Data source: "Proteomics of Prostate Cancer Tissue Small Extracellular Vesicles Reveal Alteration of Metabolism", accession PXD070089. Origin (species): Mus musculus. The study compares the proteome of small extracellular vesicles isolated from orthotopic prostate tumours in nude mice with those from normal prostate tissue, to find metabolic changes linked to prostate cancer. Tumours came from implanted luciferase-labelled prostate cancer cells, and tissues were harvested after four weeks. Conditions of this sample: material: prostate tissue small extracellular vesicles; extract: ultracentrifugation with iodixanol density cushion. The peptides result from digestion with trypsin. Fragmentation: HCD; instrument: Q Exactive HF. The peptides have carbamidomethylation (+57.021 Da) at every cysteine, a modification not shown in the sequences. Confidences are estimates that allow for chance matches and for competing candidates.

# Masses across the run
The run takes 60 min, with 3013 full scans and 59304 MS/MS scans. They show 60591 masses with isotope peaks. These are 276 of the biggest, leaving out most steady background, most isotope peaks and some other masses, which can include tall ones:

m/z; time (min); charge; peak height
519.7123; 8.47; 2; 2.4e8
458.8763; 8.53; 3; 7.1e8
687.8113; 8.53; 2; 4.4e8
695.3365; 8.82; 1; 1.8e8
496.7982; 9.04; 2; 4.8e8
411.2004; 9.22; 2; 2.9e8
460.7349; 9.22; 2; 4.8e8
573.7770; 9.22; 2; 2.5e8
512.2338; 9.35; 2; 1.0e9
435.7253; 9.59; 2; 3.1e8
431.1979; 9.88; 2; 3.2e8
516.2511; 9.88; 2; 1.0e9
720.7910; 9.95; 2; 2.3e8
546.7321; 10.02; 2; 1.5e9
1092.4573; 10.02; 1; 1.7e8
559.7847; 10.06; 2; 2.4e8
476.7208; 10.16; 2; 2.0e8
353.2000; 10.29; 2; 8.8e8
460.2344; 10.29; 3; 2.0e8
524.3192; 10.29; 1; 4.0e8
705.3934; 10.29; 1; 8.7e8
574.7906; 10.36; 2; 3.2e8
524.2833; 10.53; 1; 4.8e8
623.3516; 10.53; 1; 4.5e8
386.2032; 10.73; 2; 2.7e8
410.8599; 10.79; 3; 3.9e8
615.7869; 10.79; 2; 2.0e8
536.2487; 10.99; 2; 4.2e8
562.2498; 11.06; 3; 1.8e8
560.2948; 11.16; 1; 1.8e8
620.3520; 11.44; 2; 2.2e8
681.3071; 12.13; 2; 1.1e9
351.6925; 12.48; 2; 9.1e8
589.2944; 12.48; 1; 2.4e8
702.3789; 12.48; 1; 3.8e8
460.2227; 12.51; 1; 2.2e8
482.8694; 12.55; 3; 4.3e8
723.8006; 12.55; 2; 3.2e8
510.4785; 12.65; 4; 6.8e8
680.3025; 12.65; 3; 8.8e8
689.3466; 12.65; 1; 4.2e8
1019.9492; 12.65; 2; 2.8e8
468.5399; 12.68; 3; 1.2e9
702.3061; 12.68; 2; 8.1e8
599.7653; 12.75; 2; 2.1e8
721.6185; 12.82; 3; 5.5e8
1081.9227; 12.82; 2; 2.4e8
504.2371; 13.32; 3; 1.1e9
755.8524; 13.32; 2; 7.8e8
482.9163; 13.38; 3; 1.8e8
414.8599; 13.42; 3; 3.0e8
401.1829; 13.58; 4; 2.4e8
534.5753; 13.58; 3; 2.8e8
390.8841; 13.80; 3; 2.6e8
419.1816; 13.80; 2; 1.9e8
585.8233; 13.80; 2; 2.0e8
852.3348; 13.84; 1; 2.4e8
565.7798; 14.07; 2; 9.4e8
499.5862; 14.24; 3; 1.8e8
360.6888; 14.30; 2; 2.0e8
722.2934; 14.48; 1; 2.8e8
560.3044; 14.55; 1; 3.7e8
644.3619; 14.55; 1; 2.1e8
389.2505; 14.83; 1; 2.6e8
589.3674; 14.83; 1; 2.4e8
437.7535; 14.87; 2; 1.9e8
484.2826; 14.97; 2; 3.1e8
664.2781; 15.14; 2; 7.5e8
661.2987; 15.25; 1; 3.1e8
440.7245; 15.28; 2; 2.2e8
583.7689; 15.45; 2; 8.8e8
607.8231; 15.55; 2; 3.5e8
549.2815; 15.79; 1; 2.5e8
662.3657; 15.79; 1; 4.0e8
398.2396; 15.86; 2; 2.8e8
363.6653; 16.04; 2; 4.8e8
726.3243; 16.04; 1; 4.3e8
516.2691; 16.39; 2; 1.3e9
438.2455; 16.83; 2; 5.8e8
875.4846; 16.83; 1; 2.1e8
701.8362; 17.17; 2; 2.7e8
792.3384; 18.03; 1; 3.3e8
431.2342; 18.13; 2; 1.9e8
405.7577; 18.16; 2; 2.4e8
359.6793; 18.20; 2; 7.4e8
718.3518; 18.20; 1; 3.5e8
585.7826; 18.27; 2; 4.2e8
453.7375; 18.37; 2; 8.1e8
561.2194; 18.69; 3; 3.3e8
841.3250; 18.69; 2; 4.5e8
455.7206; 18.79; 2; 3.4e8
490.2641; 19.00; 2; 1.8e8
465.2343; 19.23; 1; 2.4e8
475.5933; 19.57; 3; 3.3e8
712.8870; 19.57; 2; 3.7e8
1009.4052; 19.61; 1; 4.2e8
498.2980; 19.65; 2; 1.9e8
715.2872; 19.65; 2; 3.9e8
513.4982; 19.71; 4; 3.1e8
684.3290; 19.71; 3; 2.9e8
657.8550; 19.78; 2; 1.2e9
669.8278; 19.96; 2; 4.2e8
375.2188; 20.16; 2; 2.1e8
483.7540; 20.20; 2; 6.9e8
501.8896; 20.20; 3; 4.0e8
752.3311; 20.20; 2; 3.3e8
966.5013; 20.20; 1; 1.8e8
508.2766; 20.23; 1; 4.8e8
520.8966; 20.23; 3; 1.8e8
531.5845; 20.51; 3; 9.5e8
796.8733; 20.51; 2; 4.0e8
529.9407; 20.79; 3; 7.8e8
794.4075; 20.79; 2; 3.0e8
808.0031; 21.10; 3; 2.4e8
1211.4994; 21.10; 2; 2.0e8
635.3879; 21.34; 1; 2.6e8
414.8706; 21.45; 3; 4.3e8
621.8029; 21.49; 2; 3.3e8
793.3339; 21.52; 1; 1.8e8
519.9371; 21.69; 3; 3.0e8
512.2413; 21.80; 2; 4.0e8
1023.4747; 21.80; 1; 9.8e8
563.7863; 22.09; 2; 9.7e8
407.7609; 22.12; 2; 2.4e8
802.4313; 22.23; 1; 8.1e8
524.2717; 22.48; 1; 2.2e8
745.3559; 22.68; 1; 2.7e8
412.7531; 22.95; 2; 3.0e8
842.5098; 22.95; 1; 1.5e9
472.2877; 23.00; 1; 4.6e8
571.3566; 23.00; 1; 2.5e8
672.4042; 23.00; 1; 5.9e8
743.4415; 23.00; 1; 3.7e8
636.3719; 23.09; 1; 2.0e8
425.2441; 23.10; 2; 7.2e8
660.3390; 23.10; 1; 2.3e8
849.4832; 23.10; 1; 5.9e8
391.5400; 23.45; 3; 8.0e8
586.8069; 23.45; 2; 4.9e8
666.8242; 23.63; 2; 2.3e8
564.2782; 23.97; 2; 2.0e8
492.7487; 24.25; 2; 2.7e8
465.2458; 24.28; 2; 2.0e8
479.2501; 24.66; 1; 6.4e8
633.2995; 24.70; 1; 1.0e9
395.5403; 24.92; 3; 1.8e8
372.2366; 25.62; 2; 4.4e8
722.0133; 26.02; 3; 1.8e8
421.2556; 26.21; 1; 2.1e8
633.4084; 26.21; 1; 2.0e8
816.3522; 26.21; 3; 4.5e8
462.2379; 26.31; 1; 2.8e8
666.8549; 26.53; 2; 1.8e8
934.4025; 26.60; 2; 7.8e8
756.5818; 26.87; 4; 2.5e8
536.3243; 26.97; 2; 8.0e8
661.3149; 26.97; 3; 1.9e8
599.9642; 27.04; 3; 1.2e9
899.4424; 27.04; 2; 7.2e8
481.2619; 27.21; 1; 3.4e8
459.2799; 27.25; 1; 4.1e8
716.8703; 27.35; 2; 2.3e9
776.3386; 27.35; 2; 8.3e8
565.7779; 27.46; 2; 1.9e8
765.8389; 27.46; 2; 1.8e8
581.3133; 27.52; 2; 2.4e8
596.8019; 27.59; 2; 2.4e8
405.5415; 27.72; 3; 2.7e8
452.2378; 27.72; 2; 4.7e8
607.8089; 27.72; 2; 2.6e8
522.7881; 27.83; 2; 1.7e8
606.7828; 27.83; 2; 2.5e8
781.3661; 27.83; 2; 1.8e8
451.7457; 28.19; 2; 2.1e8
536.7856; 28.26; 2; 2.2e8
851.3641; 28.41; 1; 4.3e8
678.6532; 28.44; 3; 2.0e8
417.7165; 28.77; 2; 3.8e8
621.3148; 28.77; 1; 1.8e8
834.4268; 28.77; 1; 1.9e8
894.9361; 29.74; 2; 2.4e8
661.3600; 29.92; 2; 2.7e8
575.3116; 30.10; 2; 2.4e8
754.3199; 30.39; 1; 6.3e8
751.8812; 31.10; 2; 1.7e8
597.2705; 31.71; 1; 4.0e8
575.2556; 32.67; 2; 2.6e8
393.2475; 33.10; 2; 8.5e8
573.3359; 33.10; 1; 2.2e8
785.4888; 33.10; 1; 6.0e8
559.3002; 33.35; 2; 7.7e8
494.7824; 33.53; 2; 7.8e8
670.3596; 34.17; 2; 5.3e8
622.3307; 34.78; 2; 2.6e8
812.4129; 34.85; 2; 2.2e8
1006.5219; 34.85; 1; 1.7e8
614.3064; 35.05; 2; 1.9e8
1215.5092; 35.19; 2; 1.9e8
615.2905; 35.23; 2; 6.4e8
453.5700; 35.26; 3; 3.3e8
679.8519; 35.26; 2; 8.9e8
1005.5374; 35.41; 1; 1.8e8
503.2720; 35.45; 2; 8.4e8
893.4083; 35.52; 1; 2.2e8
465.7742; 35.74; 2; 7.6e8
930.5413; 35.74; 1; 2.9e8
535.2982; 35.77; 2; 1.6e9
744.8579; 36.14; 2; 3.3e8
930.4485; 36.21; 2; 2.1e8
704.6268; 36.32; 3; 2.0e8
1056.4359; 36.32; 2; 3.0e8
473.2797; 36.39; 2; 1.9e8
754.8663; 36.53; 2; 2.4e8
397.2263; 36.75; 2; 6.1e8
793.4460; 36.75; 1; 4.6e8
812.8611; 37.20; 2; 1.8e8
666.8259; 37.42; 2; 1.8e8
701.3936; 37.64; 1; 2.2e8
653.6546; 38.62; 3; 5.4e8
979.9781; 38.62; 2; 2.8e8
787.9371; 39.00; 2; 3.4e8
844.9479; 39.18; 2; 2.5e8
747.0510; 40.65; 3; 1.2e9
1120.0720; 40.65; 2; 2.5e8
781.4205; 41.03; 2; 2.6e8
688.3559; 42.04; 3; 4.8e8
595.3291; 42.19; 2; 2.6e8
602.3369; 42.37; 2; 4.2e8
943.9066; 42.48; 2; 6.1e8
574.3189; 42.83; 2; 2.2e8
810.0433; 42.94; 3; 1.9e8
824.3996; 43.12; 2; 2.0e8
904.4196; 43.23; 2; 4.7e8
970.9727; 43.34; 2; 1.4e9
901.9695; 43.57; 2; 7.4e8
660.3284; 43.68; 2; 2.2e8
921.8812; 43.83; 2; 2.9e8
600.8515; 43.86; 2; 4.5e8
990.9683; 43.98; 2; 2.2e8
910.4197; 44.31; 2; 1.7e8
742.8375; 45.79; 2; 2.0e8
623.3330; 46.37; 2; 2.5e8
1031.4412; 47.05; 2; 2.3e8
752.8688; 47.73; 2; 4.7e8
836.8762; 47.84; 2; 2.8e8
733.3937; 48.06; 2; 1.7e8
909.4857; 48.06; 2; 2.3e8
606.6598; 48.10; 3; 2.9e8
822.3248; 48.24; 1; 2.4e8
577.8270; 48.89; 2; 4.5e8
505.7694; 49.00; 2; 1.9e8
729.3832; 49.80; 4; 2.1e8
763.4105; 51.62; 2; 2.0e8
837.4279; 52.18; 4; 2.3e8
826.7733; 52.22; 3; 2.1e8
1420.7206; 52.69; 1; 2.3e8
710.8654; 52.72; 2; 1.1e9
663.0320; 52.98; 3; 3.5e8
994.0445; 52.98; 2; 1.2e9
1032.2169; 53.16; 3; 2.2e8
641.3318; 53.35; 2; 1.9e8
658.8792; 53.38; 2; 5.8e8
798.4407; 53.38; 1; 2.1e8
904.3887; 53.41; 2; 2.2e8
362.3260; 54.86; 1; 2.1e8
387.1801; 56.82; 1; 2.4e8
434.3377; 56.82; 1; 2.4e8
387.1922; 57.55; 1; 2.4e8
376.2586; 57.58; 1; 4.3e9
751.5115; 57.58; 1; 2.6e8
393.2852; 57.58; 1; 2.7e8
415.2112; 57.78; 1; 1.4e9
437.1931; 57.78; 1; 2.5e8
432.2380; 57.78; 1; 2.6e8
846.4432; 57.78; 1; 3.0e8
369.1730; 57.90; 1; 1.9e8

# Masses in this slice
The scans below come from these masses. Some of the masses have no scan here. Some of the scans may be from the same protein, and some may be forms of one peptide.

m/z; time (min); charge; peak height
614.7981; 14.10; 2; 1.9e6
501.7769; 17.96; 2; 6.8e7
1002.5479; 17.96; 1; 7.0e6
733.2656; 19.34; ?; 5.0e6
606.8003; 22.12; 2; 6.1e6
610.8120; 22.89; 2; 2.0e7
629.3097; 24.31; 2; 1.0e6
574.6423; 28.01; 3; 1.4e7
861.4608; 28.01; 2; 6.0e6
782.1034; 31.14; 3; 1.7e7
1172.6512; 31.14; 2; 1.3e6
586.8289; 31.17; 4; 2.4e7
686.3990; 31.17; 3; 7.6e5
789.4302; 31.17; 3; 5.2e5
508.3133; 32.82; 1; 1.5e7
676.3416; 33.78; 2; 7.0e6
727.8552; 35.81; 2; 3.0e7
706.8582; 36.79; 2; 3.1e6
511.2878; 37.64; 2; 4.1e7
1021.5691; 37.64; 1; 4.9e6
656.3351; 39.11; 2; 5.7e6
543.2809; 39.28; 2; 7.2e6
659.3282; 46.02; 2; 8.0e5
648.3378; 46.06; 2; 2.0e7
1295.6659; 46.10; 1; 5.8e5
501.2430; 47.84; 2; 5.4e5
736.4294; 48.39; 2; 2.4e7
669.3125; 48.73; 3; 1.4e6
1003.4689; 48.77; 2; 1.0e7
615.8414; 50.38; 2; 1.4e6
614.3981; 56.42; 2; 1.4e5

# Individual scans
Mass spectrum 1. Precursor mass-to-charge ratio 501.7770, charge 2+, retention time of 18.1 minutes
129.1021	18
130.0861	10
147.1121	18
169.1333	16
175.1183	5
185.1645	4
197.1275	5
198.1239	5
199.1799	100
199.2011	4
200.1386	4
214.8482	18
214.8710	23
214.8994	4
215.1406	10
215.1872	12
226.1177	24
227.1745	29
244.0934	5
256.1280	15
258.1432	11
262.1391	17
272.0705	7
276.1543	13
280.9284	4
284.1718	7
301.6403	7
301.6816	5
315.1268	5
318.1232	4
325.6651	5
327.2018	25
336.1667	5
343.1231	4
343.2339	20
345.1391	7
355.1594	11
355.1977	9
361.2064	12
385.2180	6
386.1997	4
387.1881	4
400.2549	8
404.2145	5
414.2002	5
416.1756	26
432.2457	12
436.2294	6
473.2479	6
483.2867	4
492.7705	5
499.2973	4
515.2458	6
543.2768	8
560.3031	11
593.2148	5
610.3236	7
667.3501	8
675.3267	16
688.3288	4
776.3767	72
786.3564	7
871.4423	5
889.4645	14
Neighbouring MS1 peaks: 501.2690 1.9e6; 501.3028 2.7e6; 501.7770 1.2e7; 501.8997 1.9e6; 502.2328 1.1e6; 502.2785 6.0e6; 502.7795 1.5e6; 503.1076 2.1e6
Best match: LLTDQAVDK (prob. 99%)
From: Pregnancy zone protein (Pzp, Q61838)
Ion assignments: 199.18 a2, 776.38 y7, 227.17 b2, 416.18 internal TDQA, 147.11 y1, 129.10 y1-H2O, 262.14 y2, 675.33 y6, 889.46 y8, 432.25 y4, 361.21 y3, 560.30 y5, 215.14 internal LT, 130.09 y1-NH3, 543.28 y5-NH3, 345.14 internal TDQ, 436.23 y8-H2O²⁺, 197.13 internal LT-H2O, 871.44 y8-H2O, 315.13 internal DQA, 244.09 internal DQ, 492.77 parent-H2O²⁺, 414.20 internal DQAV

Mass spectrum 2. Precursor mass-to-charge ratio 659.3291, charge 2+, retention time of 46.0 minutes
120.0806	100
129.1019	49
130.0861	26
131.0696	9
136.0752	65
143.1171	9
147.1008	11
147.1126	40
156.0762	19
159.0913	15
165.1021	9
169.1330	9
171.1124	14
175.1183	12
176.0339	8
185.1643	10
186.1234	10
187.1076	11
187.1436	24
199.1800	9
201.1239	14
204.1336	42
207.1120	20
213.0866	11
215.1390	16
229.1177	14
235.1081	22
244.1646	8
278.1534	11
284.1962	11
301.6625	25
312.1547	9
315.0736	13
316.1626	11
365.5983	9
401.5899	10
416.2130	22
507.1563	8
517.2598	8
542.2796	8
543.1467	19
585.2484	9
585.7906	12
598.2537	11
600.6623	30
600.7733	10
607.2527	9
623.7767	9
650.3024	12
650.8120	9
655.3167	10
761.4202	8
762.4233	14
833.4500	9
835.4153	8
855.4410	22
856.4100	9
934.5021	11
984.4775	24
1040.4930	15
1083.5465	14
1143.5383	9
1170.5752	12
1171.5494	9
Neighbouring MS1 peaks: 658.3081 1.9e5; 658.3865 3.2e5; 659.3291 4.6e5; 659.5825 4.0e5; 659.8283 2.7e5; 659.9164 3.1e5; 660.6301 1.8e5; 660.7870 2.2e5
Best match: unassigned

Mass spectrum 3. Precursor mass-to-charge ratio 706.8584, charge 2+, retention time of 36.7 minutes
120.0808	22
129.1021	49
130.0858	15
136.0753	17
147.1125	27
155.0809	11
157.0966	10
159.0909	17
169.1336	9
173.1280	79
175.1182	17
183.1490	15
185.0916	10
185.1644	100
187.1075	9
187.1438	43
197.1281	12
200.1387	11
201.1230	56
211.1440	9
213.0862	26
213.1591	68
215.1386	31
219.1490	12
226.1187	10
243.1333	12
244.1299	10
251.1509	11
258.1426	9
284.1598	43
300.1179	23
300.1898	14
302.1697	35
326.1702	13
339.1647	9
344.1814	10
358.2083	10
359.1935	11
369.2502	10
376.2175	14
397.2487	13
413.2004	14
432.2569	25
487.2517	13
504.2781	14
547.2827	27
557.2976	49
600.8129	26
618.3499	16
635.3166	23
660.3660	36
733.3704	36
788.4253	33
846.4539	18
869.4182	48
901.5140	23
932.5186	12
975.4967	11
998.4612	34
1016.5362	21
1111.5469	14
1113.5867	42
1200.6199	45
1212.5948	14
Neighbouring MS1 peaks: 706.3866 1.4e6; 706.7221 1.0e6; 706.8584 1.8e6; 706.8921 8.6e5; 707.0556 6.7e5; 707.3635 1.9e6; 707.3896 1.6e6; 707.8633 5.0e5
Best match: SLTLEYAMQQTK (prob. 99%)
From: Pregnancy zone protein (Pzp, Q61838)
Ion assignments: 173.13 a2, 201.12 b2, 129.10 y1-H2O, 869.42 y7, 284.16 b3-H2O, 302.17 b3, 998.46 y8, 147.11 y1, 635.32 y5, 136.08 imm(Y), 130.09 y1-NH3, 1111.55 y9, 504.28 y4, 1212.59 y10, 376.22 y3, 397.25 b4-H2O, 487.25 y4-NH3, 326.17 internal TLE-H2O, 359.19 y3-NH3, 344.18 internal TLE, 358.21 y3-H2O

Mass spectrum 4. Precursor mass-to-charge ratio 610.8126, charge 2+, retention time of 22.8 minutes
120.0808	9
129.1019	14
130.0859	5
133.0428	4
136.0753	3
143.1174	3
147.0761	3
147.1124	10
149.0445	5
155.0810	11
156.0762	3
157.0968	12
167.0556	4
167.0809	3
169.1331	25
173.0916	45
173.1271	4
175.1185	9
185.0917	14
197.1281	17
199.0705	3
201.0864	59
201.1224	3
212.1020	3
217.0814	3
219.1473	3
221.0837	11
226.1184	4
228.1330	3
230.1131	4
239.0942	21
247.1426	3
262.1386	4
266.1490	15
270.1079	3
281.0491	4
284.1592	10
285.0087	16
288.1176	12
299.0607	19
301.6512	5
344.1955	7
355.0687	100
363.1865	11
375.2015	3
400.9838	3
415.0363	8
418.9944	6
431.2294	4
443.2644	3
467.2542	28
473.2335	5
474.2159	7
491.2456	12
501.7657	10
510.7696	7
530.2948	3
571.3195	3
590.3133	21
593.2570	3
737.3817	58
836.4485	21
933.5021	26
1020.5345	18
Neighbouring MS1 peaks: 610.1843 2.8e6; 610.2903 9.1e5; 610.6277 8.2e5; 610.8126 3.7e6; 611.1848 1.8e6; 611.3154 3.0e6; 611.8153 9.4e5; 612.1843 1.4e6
Best match: AESPVFVQTDK (prob. 99%)
From: Pregnancy zone protein (Pzp, Q61838)
Ion assignments: 201.09 b2, 737.38 y6, 173.09 a2, 467.25 y8²⁺, 933.50 y8, 169.13 internal PV-CO, 590.31 y5, 836.45 y7, 1020.53 y9, 197.13 internal PV, 266.15 internal SPV-H2O, 129.10 y1-H2O, 185.09 internal SP, 491.25 y4, 157.10 internal SP-CO, 288.12 b3, 363.19 y3, 284.16 internal SPV, 501.77 y9-H2O²⁺, 147.11 y1, 120.08 imm(F), 474.22 y4-NH3, 344.20 internal PVF, 510.77 y9²⁺, 473.23 y4-H2O, 130.09 y1-NH3, 431.23 internal SPVF, 262.14 y2, 230.11 internal QT, 228.13 internal VQ, 199.07 internal ES-H2O, 247.14 internal VF, 219.15 internal VF-CO, 212.10 internal QT-H2O, 375.20 internal FVQ, 443.26 internal PVFV, 270.11 b3-H2O, 217.08 internal ES, 571.32 internal PVFVQ, 167.08 internal SP-H2O

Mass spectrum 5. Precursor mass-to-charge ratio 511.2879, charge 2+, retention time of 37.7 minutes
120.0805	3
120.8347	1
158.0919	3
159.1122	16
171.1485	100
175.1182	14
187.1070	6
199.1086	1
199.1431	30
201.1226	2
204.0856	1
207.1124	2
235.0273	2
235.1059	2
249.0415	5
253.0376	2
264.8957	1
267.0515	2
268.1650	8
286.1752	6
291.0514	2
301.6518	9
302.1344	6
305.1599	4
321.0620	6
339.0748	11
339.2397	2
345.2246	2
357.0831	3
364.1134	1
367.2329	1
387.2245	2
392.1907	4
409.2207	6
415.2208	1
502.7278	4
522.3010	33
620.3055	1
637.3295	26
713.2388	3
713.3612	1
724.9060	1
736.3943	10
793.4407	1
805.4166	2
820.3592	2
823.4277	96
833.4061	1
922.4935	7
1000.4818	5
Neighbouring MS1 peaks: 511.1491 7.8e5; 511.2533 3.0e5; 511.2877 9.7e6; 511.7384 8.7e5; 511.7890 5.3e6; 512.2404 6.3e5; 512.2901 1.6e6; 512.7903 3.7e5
Best match: VVSVDISFR (prob. 99%)
From: Pregnancy zone protein (Pzp, Q61838)
Ion assignments: 171.15 a2, 823.43 y7, 522.30 y4, 199.14 b2, 637.33 y5, 159.11 internal VS-CO, 175.12 y1, 736.39 y6, 268.17 b3-H2O, 922.49 y8, 187.11 internal VS, 409.22 y3, 302.13 internal SVD, 286.18 b3, 392.19 y3-NH3, 305.16 y2-NH3, 158.09 y1-NH3, 120.08 imm(F), 235.11 internal SF, 805.42 y7-H2O, 207.11 internal SF-CO, 201.12 internal IS, 620.31 y5-NH3, 367.23 b4-H2O

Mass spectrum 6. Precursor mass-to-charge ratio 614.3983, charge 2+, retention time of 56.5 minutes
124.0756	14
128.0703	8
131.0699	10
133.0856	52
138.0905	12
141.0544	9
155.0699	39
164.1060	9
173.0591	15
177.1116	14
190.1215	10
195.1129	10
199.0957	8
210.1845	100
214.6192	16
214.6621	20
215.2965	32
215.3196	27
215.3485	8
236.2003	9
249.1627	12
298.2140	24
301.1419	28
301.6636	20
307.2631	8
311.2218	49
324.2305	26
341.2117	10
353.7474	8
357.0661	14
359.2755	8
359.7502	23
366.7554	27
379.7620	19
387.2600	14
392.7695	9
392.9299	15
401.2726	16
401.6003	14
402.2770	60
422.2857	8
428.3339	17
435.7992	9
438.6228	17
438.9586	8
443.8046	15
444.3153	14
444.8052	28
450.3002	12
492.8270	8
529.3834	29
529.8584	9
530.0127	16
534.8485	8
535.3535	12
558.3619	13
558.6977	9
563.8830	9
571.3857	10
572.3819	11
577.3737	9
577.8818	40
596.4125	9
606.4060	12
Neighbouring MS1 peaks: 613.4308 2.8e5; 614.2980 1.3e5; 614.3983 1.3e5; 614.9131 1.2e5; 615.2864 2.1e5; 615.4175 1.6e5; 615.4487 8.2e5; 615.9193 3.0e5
Best match: unidentified

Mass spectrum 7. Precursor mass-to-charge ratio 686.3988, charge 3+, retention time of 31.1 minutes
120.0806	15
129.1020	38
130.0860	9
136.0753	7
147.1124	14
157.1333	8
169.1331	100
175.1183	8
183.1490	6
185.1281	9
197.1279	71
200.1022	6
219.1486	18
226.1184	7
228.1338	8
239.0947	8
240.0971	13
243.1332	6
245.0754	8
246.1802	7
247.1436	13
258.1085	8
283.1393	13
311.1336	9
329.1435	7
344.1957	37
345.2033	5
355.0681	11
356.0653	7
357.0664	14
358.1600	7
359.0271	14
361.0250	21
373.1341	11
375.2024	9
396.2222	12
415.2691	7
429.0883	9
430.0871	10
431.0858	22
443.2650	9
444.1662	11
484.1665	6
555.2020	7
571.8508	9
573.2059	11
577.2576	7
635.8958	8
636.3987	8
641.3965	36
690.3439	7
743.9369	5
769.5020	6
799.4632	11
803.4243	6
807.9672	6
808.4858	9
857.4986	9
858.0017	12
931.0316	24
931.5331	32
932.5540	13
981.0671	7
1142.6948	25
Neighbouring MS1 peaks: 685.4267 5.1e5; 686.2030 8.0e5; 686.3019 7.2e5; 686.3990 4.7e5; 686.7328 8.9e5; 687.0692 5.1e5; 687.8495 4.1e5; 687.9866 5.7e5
Best match: PVFVQTDKPIYKPGQIVK (prob. 99%)
From: Pregnancy zone protein (Pzp, Q61838)
Ion assignments: 169.13 a2, 197.13 b2, 129.10 y1-H2O, 344.20 b3, 641.40 y6, 931.53 y16²⁺+i, 1142.69 y10, 931.03 y16²⁺, 219.15 internal VF-CO, 120.08 imm(F), 147.11 y1, 932.55 y8, 247.14 internal VF, 283.14 internal PGQ, 858.00 y15²⁺+i, 396.22 internal PGQI, 857.50 y15²⁺, 375.20 internal FVQ, 443.27 b4, 130.09 y1-NH3, 571.85 y10²⁺, 636.40 y11²⁺+i, 635.90 y11²⁺, 228.13 internal VQ, 246.18 y2, 136.08 imm(Y), 415.27 a4, 807.97 y14²⁺, 743.94 y13²⁺

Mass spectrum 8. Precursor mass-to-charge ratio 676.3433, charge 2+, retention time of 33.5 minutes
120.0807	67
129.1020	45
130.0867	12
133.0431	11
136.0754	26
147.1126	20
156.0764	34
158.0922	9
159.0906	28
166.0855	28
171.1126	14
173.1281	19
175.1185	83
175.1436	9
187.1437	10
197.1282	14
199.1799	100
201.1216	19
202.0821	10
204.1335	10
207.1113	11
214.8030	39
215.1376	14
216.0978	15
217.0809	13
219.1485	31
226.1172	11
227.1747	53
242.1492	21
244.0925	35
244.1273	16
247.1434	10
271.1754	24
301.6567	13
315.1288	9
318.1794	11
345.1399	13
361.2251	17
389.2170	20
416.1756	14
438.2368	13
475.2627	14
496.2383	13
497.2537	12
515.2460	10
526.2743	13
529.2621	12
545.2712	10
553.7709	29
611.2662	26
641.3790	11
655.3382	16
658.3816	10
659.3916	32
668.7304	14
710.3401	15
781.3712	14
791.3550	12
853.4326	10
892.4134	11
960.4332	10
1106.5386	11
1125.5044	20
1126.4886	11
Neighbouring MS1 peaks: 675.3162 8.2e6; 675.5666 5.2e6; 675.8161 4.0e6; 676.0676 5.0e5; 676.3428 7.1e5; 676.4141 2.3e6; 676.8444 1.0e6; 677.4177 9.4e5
Against scan 1, the neutral mass is about 349.13 Da heavier. The peaks in common include that scan's b2. Shifted by that mass: that scan's y1 to 496.24 (y4 here), y2 to 611.27 (y5 here), y3 to 710.34 (y6 here), y4 to 781.37 (y7 here), y7 to 1125.50 (y10 here).
Best match: LLTDQAVDKDSF (prob. 99%)
From: Pregnancy zone protein (Pzp, Q61838)
Ion assignments: 199.18 a2, 120.08 imm(F), 227.17 b2, 166.09 y1, 611.27 y5, 1125.50 y10, 710.34 y6, 781.37 y7, 416.18 internal TDQA, 345.14 internal TDQ, 496.24 y4, 315.13 internal DQA

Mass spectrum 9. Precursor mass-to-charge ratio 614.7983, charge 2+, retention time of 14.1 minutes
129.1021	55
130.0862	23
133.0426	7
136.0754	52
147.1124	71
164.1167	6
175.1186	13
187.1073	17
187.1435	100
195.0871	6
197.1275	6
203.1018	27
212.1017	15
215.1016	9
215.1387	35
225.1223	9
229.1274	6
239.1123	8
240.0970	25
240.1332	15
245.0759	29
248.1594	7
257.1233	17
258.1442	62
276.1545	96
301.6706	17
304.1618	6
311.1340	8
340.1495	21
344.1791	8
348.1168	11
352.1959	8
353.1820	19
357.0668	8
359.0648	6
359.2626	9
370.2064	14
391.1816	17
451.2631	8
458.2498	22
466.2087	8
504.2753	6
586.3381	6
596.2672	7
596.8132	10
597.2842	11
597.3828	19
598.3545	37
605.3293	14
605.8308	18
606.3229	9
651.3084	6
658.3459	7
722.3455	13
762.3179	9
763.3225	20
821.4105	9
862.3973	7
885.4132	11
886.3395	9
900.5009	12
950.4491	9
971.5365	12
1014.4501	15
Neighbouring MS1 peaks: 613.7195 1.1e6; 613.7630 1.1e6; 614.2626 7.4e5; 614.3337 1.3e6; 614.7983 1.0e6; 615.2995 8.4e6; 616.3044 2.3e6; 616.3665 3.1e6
Best match: TLEYAM(ox)QQTK (prob. 99%)
From: Pregnancy zone protein (Pzp, Q61838)
Ion assignments: 187.14 a2, 147.11 y1, 129.10 y1-H2O, 136.08 imm(Y), 215.14 b2, 130.09 y1-NH3, 1014.45 y8, 722.35 y6, 885.41 y7, 950.45 y8-CH4SO, 821.41 y7-CH4SO, 344.18 b3, 658.35 y6-CH4SO, 248.16 y2, 197.13 b2-H2O, 651.31 y5, 504.28 y4

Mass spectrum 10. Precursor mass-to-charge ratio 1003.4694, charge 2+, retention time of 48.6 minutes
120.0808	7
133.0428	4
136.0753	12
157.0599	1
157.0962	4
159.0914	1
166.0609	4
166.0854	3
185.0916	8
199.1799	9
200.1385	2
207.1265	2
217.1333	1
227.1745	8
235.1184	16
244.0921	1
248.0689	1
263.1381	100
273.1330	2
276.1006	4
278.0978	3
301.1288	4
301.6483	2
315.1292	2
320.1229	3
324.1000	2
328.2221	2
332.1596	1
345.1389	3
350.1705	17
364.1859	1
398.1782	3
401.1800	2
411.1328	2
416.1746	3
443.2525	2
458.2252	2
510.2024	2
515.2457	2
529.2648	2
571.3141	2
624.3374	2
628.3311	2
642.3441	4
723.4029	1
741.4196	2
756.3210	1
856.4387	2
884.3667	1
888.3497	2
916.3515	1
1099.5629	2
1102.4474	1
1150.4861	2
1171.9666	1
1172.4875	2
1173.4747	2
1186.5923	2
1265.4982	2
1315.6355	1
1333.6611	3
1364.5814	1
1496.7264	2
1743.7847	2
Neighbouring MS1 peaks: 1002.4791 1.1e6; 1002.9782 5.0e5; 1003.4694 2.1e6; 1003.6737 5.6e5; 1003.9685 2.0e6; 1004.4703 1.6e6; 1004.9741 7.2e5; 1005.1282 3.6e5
Against scan 8, this peptide measures about 654.25 Da heavier. The peaks in common include that scan's b2 and y1. Shifted by that mass: that scan's y4 to 1150.49 (y9 here), y6 to 1364.58 (y11 here).
Best match: LLTDQAVDKDSFYCSPF (prob. 99%)
From: Pregnancy zone protein (Pzp, Q61838)
Ion assignments: 263.14 y2, 350.17 y3, 136.08 imm(Y), 199.18 a2, 227.17 b2, 185.09 internal SP, 120.08 imm(F), 157.10 internal SP-CO, 642.34 b6, 133.04 imm(C(cam)), 345.14 internal TDQ, 166.09 y1, 1333.66 b12, 416.17 internal TDQA, 458.23 internal LTDQ, 624.34 b6-H2O, 741.42 b7, 1186.59 b11, 856.44 b8, 411.13 internal YCS, 1099.56 b10, 315.13 internal DQA, 510.20 y4, 328.22 b3, 571.31 b5, 1496.73 b13, 443.25 b4, 1743.78 b15, 324.10 internal YC, 1150.49 y9, 723.40 b7-H2O, 1364.58 y11, 248.07 internal CS, 332.16 y3-H2O, 244.09 internal DQ

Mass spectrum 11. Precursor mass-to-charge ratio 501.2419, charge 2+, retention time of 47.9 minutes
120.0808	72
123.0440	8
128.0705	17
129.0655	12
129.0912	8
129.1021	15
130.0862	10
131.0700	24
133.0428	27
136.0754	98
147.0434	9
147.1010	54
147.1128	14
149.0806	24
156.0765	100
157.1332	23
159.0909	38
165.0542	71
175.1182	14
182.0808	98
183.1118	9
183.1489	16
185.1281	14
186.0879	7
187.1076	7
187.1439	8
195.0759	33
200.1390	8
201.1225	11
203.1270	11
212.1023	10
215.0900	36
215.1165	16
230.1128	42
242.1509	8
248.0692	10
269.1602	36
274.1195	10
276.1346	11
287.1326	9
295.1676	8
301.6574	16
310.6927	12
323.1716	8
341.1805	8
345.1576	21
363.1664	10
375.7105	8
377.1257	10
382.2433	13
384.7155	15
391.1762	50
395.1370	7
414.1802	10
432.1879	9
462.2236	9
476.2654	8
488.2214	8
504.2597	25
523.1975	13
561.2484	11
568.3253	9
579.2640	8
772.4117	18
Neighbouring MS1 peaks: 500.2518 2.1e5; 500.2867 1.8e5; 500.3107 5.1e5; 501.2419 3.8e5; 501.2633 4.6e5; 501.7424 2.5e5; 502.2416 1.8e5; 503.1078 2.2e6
Best match: ALCSFQIY (prob. 99%)
From: Cystatin-C (Cst3, P21460)
Ion assignments: 182.08 y1, 136.08 imm(Y), 120.08 imm(F), 133.04 imm(C(cam)), 157.13 a2, 345.16 b3, 185.13 b2, 523.20 internal CSFQ, 561.25 b5-H2O, 414.18 b4-H2O, 363.17 internal SFQ, 377.13 internal CSF-H2O, 432.19 b4, 295.17 y2, 579.26 b5, 395.14 internal CSF

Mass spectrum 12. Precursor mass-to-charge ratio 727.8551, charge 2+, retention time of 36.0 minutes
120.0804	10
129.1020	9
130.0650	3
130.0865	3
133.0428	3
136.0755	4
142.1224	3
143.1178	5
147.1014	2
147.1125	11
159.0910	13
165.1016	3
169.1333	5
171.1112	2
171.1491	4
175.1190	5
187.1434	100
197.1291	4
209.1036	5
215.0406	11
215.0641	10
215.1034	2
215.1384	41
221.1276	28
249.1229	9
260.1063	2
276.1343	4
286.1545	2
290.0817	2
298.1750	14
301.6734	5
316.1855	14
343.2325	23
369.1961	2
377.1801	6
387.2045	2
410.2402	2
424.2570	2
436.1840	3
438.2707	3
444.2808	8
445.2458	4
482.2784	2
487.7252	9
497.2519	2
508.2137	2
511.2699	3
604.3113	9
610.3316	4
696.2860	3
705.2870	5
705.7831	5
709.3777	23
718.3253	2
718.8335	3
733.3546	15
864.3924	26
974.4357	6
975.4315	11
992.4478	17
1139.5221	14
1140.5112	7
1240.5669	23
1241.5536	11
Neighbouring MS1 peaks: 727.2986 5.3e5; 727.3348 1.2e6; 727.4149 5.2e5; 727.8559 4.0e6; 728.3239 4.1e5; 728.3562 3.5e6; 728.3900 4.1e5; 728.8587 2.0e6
Best match: TITFQMECTPVK (prob. 99%)
From: Protein-glutamine gamma-glutamyltransferase 4 (Tgm4, Q8BZH1)
Ion assignments: 187.14 a2, 215.14 b2, 221.13 internal TF-CO, 864.39 y7, 343.23 y3, 1240.57 y10, 992.45 y8, 733.35 y6, 316.19 b3, 298.18 b3-H2O, 1139.52 y9, 147.11 y1, 975.43 y8-NH3, 120.08 imm(F), 249.12 internal TF, 604.31 y5, 487.73 y8-H2O²⁺, 129.10 y1-H2O, 444.28 y4, 377.18 internal TFQ, 974.44 y8-H2O, 197.13 b2-H2O, 276.13 internal FQ, 445.25 b4-H2O, 130.09 y1-NH3, 133.04 imm(C(cam)), 260.11 internal QM, 290.08 internal EC

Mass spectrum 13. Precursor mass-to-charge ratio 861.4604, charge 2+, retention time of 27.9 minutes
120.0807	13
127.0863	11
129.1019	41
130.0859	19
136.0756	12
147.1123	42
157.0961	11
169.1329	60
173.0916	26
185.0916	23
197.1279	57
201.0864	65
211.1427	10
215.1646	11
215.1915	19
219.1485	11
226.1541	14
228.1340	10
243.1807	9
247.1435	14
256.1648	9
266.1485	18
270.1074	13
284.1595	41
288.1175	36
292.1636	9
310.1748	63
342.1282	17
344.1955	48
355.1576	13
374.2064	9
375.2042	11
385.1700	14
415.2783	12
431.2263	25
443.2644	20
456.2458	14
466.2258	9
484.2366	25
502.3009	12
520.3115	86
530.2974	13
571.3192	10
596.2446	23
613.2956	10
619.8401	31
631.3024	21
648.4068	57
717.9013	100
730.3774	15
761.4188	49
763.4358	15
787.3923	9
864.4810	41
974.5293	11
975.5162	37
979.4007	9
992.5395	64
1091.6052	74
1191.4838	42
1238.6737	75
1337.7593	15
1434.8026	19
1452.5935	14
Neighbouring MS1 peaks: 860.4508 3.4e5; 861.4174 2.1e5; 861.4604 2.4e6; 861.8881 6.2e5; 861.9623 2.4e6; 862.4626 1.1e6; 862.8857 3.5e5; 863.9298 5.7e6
Compared with scan 4, the neutral mass is about 501.30 Da heavier. The peaks in common include scan 4's b2, b3 and y1. Moved by the same mass: that scan's y2 to 763.44 (y6 here), y3 to 864.48 (y7 here), y4 to 992.54 (y8 here), y5 to 1091.61 (y9 here), y6 to 1238.67 (y10 here).
Best match: AESPVFVQTDKPIYK (prob. 99%)
From: Pregnancy zone protein (Pzp, Q61838)
Ion assignments: 717.90 y12²⁺, 520.31 y4, 1238.67 y10, 1091.61 y9, 201.09 b2, 992.54 y8, 310.17 y2, 169.13 internal PV-CO, 648.41 y5, 197.13 internal PV, 761.42 y13²⁺, 344.20 internal PVF, 147.11 y1, 864.48 y7, 129.10 y1-H2O, 284.16 internal SPV, 975.52 y8-NH3, 288.12 b3, 619.84 y10²⁺, 173.09 a2, 431.23 internal SPVF, 484.24 b5, 185.09 internal SP, 631.30 b6, 443.26 internal PVFV, 130.09 y1-NH3, 1434.80 y12, 266.15 internal SPV-H2O, 763.44 y6, 730.38 b7, 456.25 a5, 226.15 internal KP, 385.17 b4, 247.14 internal VF, 270.11 b3-H2O, 120.08 imm(F), 502.30 y4-H2O, 136.08 imm(Y), 157.10 internal SP-CO, 375.20 internal FVQ, 974.53 y8-H2O, 219.15 internal VF-CO, 571.32 internal PVFVQ, 211.14 internal PI, 228.13 internal VQ, 613.30 b6-H2O, 374.21 internal PIY, 466.23 b5-H2O, 292.16 y2-H2O

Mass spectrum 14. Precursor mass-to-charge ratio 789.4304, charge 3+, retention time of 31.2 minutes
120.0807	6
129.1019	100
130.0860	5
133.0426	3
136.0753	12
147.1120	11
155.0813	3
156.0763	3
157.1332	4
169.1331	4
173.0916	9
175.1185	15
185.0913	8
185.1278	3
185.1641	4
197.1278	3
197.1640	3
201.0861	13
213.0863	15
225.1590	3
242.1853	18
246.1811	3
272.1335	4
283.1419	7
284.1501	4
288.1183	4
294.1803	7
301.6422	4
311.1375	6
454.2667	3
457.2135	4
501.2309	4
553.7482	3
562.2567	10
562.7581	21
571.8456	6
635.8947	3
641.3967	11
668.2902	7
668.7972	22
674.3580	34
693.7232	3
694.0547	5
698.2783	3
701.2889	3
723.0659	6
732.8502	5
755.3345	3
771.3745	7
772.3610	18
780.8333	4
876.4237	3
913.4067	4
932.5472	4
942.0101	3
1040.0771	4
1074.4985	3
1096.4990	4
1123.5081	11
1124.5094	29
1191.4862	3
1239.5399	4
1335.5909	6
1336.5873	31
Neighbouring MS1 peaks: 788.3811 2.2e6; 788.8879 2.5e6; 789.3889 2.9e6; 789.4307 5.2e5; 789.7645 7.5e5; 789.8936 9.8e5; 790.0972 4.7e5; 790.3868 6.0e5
Best match: AESPVFVQTDKPIYKPGQIVK with a sodium ion in place of a proton (+21.982 Da) (unlocalised) (prob. 40%)
From: Pregnancy zone protein (Pzp, Q61838), if the peptide is right
Ion assignments: 129.10 y1-H2O, 201.09 b2, 136.08 imm(Y), 147.11 y1, 641.40 y6, 173.09 a2, 120.08 imm(F), 571.85 y10²⁺, 694.05 y18³⁺+i, 130.09 y1-NH3, 932.55 y8, 288.12 b3, 1040.08 y18²⁺, 1096.50 b10, 942.01 y16²⁺, 635.89 y11²⁺, 693.72 y18³⁺, 246.18 y2

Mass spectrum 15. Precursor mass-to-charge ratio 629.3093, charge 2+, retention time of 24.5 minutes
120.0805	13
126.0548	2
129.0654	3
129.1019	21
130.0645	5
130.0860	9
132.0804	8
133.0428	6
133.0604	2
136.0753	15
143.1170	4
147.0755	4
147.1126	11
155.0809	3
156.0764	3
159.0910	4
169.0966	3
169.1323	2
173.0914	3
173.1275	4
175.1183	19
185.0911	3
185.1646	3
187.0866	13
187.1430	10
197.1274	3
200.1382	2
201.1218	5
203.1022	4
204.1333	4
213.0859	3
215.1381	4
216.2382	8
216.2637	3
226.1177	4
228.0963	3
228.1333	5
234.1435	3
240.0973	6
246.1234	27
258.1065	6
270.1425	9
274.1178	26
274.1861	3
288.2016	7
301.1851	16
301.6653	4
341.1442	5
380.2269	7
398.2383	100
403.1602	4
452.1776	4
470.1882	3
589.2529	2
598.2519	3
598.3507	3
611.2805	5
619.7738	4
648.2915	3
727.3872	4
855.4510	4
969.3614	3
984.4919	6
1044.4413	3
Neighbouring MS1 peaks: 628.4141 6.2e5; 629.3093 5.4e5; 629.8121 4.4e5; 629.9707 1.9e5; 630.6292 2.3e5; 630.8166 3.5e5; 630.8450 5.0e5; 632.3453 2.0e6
Best match: SWEQETVPPGK (prob. 99%)
From: Protein-glutamine gamma-glutamyltransferase 4 (Tgm4, Q8BZH1)
Ion assignments: 398.24 y4, 246.12 a2, 274.12 b2, 129.10 y1-H2O, 301.19 y3, 147.11 y1, 130.09 y1-NH3, 380.23 y4-H2O, 240.10 internal EQ-H2O, 258.11 internal EQ, 984.49 y9, 201.12 internal TV, 159.09 imm(W), 173.13 internal TV-CO, 855.45 y8, 727.39 y7, 204.13 y2, 403.16 b3, 197.13 internal VP, 155.08 internal PG, 598.35 y6, 169.13 internal VP-CO

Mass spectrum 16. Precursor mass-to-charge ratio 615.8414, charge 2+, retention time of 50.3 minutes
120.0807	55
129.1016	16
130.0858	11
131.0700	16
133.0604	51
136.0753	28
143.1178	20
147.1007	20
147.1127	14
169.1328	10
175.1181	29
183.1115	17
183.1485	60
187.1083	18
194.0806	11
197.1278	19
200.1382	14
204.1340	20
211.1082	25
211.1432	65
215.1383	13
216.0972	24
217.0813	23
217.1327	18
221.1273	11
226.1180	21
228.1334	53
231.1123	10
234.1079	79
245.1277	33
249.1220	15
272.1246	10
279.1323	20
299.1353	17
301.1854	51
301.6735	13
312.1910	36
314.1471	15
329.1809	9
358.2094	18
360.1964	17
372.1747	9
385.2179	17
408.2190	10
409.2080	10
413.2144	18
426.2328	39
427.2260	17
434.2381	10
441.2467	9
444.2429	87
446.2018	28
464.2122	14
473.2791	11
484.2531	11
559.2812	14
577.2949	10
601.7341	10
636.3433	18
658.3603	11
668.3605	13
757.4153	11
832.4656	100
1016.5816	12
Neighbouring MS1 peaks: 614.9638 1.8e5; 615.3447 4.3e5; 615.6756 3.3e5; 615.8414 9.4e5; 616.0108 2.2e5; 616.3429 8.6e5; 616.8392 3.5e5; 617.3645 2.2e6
Best match: FTNTLPIPLTN (prob. 99%)
From: Protein-glutamine gamma-glutamyltransferase 4 (Tgm4, Q8BZH1)
Ion assignments: 444.24 y4, 234.11 y2, 120.08 imm(F), 133.06 y1, 426.23 y4-H2O, 312.19 internal TLP, 446.20 b4-H2O, 216.10 y2-H2O, 217.08 y2-NH3, 249.12 b2, 464.21 b4, 559.28 b5-H2O, 221.13 a2, 577.29 b5, 231.11 b2-H2O, 329.18 y3-H2O

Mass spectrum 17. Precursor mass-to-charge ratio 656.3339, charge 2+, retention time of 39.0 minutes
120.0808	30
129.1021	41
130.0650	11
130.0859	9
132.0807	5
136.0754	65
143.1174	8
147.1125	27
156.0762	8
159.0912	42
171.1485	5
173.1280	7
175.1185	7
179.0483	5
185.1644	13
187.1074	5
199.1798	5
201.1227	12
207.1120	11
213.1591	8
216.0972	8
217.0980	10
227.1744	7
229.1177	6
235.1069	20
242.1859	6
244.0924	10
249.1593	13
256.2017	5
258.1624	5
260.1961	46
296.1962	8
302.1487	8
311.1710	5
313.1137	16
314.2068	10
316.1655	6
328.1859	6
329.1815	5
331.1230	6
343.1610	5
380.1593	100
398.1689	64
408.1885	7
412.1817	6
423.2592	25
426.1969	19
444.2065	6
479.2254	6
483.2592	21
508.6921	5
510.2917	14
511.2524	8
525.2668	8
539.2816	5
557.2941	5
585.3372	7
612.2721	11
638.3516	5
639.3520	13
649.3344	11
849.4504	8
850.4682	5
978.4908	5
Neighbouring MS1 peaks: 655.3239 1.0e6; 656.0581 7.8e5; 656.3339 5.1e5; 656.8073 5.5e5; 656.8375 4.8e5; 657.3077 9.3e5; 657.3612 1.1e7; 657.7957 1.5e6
Best match: FSVESLGLANM(ox)K (prob. 99%)
From: Protein-glutamine gamma-glutamyltransferase 4 (Tgm4, Q8BZH1)
Ion assignments: 129.10 y1-H2O, 120.08 imm(F), 147.11 y1, 235.11 b2, 207.11 a2, 649.33 y6, 217.10 b2-H2O, 130.09 y1-NH3, 849.45 y8, 408.19 y3, 585.34 y6-CH4SO, 316.17 b3-H2O, 479.23 y4, 978.49 y9, 539.28 y10²⁺

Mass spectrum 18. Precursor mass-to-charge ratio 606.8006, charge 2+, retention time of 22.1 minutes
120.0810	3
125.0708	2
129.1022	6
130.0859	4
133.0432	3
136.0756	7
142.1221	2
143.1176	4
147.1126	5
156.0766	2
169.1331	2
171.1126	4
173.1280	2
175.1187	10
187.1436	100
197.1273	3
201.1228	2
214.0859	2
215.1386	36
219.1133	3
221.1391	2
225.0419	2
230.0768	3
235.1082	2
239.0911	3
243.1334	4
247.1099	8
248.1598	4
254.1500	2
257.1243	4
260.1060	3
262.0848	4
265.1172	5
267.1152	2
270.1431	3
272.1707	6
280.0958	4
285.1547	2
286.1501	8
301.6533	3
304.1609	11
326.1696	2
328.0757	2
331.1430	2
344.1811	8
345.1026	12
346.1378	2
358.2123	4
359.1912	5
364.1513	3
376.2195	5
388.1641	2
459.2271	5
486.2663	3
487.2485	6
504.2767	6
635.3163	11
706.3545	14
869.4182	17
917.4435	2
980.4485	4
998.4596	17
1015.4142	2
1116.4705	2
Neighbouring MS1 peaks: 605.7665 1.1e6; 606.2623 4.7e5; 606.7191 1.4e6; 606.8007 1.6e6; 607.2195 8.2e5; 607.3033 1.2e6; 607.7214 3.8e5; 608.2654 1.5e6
Against scan 9, this peptide measures about 16.00 Da lighter. Shared peaks include scan 9's b2, b3, y1, y2 and y4. Shifted by that mass: that scan's y5 to 635.32, y6 to 706.35, y7 to 869.42, y8 to 998.46.
Best match: TLEYAMQQTK (prob. 99%)
From: Pregnancy zone protein (Pzp, Q61838)
Ion assignments: 187.14 a2, 215.14 b2, 998.46 y8, 869.42 y7, 706.35 y6, 635.32 y5, 344.18 b3, 136.08 imm(Y), 129.10 y1-H2O, 487.25 y4-NH3, 504.28 y4, 147.11 y1, 359.19 y3-NH3, 376.22 y3, 980.45 y8-H2O, 248.16 y2, 257.12 internal QQ, 130.09 y1-NH3, 243.13 internal LE, 364.15 internal EYA, 260.11 internal MQ, 197.13 b2-H2O, 486.27 y4-H2O, 331.14 internal AMQ, 346.14 internal EYA-H2O, 388.16 internal MQQ, 326.17 b3-H2O, 235.11 internal YA

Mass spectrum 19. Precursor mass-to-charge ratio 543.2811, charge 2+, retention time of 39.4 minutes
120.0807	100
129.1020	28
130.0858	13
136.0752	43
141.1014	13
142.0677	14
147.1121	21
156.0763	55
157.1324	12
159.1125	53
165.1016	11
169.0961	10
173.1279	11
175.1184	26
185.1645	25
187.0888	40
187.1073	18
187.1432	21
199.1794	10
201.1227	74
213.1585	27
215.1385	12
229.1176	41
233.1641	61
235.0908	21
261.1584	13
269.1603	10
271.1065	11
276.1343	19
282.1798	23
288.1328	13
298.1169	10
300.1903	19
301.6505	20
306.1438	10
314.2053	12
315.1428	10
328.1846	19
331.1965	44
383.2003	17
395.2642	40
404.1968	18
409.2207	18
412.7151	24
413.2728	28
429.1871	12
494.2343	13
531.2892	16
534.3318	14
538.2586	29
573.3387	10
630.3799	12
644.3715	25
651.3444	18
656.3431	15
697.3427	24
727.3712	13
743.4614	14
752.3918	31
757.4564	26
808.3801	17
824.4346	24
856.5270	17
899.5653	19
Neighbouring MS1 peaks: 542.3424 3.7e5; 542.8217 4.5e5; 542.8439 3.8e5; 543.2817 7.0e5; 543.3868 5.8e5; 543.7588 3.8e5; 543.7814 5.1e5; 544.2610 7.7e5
Best match: IFQWQNIH (prob. 75%)
From: Pregnancy zone protein (Pzp, Q61838), if the peptide is right
Ion assignments: 120.08 imm(F), 233.16 a2, 156.08 y1, 697.34 y5, 808.38 y6-NH3, 383.20 y3, 494.23 y4-NH3, 261.16 b2, 429.19 internal WQN, 269.16 y2

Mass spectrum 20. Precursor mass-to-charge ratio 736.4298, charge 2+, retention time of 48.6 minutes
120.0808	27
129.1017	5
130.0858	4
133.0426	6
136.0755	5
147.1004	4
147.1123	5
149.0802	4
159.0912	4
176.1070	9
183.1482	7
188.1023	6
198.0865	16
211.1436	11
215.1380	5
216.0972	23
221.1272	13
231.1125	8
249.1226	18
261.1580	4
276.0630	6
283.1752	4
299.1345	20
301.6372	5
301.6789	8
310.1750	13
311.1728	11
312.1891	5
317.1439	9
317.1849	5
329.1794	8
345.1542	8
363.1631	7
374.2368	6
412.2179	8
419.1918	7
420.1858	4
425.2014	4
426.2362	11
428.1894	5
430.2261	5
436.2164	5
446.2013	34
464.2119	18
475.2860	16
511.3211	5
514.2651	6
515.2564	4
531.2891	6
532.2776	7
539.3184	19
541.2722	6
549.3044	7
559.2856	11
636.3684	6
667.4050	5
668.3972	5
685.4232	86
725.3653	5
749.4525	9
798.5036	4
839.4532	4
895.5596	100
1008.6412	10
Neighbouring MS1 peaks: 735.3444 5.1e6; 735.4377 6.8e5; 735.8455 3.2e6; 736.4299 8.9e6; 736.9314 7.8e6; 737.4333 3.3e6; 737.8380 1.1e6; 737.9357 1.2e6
Compared with scan 16, this peptide measures about 241.18 Da heavier. Shared peaks include scan 16's b2 and b4. Shifted by that mass: that scan's y1 to 374.24 (y3 here), y2 to 475.29 (y4 here), y4 to 685.42 (y6 here).
Best match: FTNTLPIPLTNIK (prob. 99%)
From: Protein-glutamine gamma-glutamyltransferase 4 (Tgm4, Q8BZH1)
Ion assignments: 895.56 y8, 685.42 y6, 446.20 b4-H2O, 120.08 imm(F), 216.10 internal TN, 299.13 internal TNT-H2O, 539.32 internal PLTNI, 464.21 b4, 249.12 b2, 198.09 internal TN-H2O, 475.29 y4, 221.13 a2, 426.24 internal NTLP, 559.29 b5-H2O, 311.17 internal NTL-H2O, 211.14 internal LP, 1008.64 y9, 317.14 internal TNT, 345.15 b3-H2O, 329.18 internal NTL, 231.11 b2-H2O, 183.15 internal LP-CO, 363.16 b3, 188.10 internal TN-CO, 374.24 y3, 636.37 internal PIPLTN, 667.41 y6-H2O, 312.19 internal TLP, 668.40 y6-NH3, 147.11 y1, 436.22 a4, 129.10 y1-H2O, 215.14 internal TL, 430.23 internal TNTL, 798.50 y7, 130.09 y1-NH3

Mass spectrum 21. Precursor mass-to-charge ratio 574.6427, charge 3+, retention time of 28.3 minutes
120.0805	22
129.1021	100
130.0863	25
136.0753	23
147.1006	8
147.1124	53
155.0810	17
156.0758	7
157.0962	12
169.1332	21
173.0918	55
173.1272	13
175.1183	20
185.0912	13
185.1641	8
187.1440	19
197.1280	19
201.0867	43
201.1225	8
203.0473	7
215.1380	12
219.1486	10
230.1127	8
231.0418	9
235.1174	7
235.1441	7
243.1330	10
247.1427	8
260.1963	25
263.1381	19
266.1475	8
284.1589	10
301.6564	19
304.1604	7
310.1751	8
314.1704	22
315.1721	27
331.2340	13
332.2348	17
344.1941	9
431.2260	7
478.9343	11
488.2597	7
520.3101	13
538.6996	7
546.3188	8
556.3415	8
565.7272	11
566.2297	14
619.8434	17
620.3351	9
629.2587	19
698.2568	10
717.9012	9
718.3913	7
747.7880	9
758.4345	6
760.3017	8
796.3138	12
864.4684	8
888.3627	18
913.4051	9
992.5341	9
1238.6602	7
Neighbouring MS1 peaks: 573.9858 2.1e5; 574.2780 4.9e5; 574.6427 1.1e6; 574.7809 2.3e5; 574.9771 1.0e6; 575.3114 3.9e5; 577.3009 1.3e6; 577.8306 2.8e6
Same neutral mass as scan 13, at another charge and at about the same time. Shared peaks include scan 13's y1, y2, y4, y7, y8, y10, y10²⁺ and y12²⁺.
Best match: AESPVFVQTDKPIYK (prob. 99%)
From: Pregnancy zone protein (Pzp, Q61838)
Ion assignments: 129.10 y1-H2O, 173.09 a2, 147.11 y1, 201.09 b2, 130.09 y1-NH3, 136.08 imm(Y), 120.08 imm(F), 619.84 y10²⁺, 520.31 y4, 478.93 y12³⁺, 284.16 internal SPV, 992.53 y8, 344.19 internal PVF, 717.90 y12²⁺, 266.15 internal SPV-H2O, 310.18 y2, 864.47 y7, 488.26 y8-NH3²⁺, 431.23 internal SPVF, 1238.66 y10

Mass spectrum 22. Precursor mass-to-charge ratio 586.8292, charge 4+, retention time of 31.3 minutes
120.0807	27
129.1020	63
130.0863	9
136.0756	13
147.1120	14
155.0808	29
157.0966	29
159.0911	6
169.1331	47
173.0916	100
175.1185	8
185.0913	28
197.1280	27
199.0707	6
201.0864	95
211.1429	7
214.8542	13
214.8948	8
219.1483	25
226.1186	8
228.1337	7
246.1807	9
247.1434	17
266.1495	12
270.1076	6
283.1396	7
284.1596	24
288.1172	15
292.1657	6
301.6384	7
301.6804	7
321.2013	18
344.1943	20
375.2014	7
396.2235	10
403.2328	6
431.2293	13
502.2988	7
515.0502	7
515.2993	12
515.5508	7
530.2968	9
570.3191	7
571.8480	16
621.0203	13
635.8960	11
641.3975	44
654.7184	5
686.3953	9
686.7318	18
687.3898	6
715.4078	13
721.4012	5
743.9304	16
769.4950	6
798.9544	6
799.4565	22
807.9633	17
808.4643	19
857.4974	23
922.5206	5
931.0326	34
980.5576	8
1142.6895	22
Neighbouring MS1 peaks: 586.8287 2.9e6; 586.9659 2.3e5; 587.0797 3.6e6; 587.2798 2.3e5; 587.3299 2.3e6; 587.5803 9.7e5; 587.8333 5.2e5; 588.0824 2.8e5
Compared with scan 7, this peptide measures about 287.11 Da heavier. The two peak together, so the shorter may have broken off the longer in the ion source. The peaks in common include scan 7's y6, y10, y10²⁺, y11²⁺, y13²⁺, y14²⁺, y15²⁺ and y16²⁺.
Best match: AESPVFVQTDKPIYKPGQIVK (prob. 99%)
From: Pregnancy zone protein (Pzp, Q61838)
Ion assignments: 173.09 a2, 201.09 b2, 129.10 y1-H2O, 169.13 internal PV-CO, 641.40 y6, 931.03 y16²⁺, 157.10 internal SP-CO, 155.08 internal PG, 185.09 internal SP, 197.13 internal PV, 120.08 imm(F), 219.15 internal VF-CO, 284.16 internal SPV, 857.50 y15²⁺, 1142.69 y10, 799.46 y14-NH3²⁺, 344.19 internal PVF, 808.46 y14²⁺+i, 321.20 y6²⁺, 686.73 y18³⁺+i, 807.96 y14²⁺, 247.14 internal VF, 743.93 y13²⁺, 571.85 y10²⁺, 288.12 b3, 147.11 y1, 136.08 imm(Y), 715.41 y19³⁺, 621.02 y16³⁺, 431.23 internal SPVF, 266.15 internal SPV-H2O, 515.30 y18⁴⁺+i, 635.90 y11²⁺, 396.22 internal PGQI, 130.09 y1-NH3, 686.40 y18³⁺, 246.18 y2, 980.56 y17²⁺, 502.30 internal KPIY, 515.55 y18⁴⁺+2i, 228.13 internal VQ, 375.20 internal FVQ, 515.05 y18⁴⁺, 283.14 internal PGQ, 211.14 internal PI, 798.95 y14-H2O²⁺, 769.50 y7, 270.11 b3-H2O, 292.17 internal YK, 922.52 y16-NH3²⁺

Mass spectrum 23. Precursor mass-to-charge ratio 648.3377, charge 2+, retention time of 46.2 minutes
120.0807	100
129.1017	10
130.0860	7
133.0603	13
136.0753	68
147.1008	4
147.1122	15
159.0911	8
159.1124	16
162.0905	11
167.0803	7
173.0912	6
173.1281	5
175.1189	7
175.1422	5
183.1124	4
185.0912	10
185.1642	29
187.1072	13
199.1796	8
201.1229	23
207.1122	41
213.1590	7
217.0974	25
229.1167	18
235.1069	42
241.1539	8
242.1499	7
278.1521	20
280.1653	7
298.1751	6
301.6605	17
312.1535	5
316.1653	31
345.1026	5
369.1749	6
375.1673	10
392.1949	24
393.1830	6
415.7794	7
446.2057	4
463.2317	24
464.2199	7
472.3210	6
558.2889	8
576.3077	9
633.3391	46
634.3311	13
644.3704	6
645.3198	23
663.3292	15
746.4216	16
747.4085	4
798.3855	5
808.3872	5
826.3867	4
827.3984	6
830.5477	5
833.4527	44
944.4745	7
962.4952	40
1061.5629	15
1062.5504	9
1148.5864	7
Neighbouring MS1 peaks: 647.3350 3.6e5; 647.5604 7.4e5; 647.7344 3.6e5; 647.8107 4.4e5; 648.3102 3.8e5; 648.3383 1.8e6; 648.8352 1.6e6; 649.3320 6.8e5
Compared with scan 17, this peptide measures about 15.99 Da lighter. Shared peaks include scan 17's b2 and y1. Moved by the same mass: that scan's y3 to 392.19, y4 to 463.23, y6 to 633.34, y9 to 962.50.
Best match: FSVESLGLANMK (prob. 99%)
From: Protein-glutamine gamma-glutamyltransferase 4 (Tgm4, Q8BZH1)
Ion assignments: 120.08 imm(F), 633.34 y6, 235.11 b2, 207.11 a2, 962.50 y9, 316.17 b3-H2O, 217.10 b2-H2O, 463.23 y4, 392.19 y3, 201.12 internal SL, 645.32 b6-H2O, 278.15 y2, 229.12 internal VE, 746.42 y7, 159.11 internal SV-CO, 663.33 b6, 1061.56 y10, 147.11 y1, 187.11 internal SV, 129.10 y1-H2O, 375.17 y3-NH3, 130.09 y1-NH3, 1148.59 y11, 242.15 internal GLA, 173.13 internal SL-CO, 183.11 internal SL-H2O, 446.21 y4-NH3

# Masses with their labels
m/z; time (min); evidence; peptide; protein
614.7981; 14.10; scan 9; TLEYAM(ox)QQTK; Pzp
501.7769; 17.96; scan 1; LLTDQAVDK; Pzp
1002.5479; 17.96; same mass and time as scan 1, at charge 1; LLTDQAVDK; Pzp
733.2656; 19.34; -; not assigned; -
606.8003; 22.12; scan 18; TLEYAMQQTK; Pzp
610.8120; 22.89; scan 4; AESPVFVQTDK; Pzp
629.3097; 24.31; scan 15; SWEQETVPPGK; Tgm4
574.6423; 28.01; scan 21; AESPVFVQTDKPIYK; Pzp
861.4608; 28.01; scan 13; AESPVFVQTDKPIYK; Pzp
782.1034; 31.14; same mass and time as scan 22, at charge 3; AESPVFVQTDKPIYKPGQIVK; Pzp
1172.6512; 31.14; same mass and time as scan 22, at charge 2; AESPVFVQTDKPIYKPGQIVK; Pzp
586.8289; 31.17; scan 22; AESPVFVQTDKPIYKPGQIVK; Pzp
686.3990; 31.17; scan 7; PVFVQTDKPIYKPGQIVK; Pzp
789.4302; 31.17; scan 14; AESPVFVQTDKPIYKPGQIVK, carrying a sodium ion in place of a proton (+21.982 Da) at an undetermined site (only a guess); Pzp, if the peptide is right
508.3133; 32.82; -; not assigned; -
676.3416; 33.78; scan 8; LLTDQAVDKDSF; Pzp
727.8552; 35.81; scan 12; TITFQMECTPVK; Tgm4
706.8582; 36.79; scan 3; SLTLEYAMQQTK; Pzp
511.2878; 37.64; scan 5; VVSVDISFR; Pzp
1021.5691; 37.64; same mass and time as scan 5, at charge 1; VVSVDISFR; Pzp
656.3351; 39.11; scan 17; FSVESLGLANM(ox)K; Tgm4
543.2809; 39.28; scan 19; IFQWQNIH (uncertain); Pzp, if the peptide is right
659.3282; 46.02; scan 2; not assigned; -
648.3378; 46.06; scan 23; FSVESLGLANMK; Tgm4
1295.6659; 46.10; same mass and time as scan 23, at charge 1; FSVESLGLANMK; Tgm4
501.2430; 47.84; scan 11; ALCSFQIY; Cst3
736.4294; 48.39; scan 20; FTNTLPIPLTNIK; Tgm4
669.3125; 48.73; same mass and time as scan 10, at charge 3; LLTDQAVDKDSFYCSPF; Pzp
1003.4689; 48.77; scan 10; LLTDQAVDKDSFYCSPF; Pzp
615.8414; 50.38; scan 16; FTNTLPIPLTN; Tgm4
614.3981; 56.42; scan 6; not assigned; -

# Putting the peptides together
- Scans 1, 3, 4, 5, 7, 8, 9, 10, 13, 18, 21 and 22: 10 peptides of Pregnancy zone protein (Pzp, Q61838). These scans cover residues 61-89, 123-143 and 146-154 of its 1495 residues. Scans 14 and 19 may belong here too.
- Scans 12, 15, 16, 17, 20 and 23: 5 peptides of Protein-glutamine gamma-glutamyltransferase 4 (Tgm4, Q8BZH1). These scans cover residues 595-642 of its 670 residues.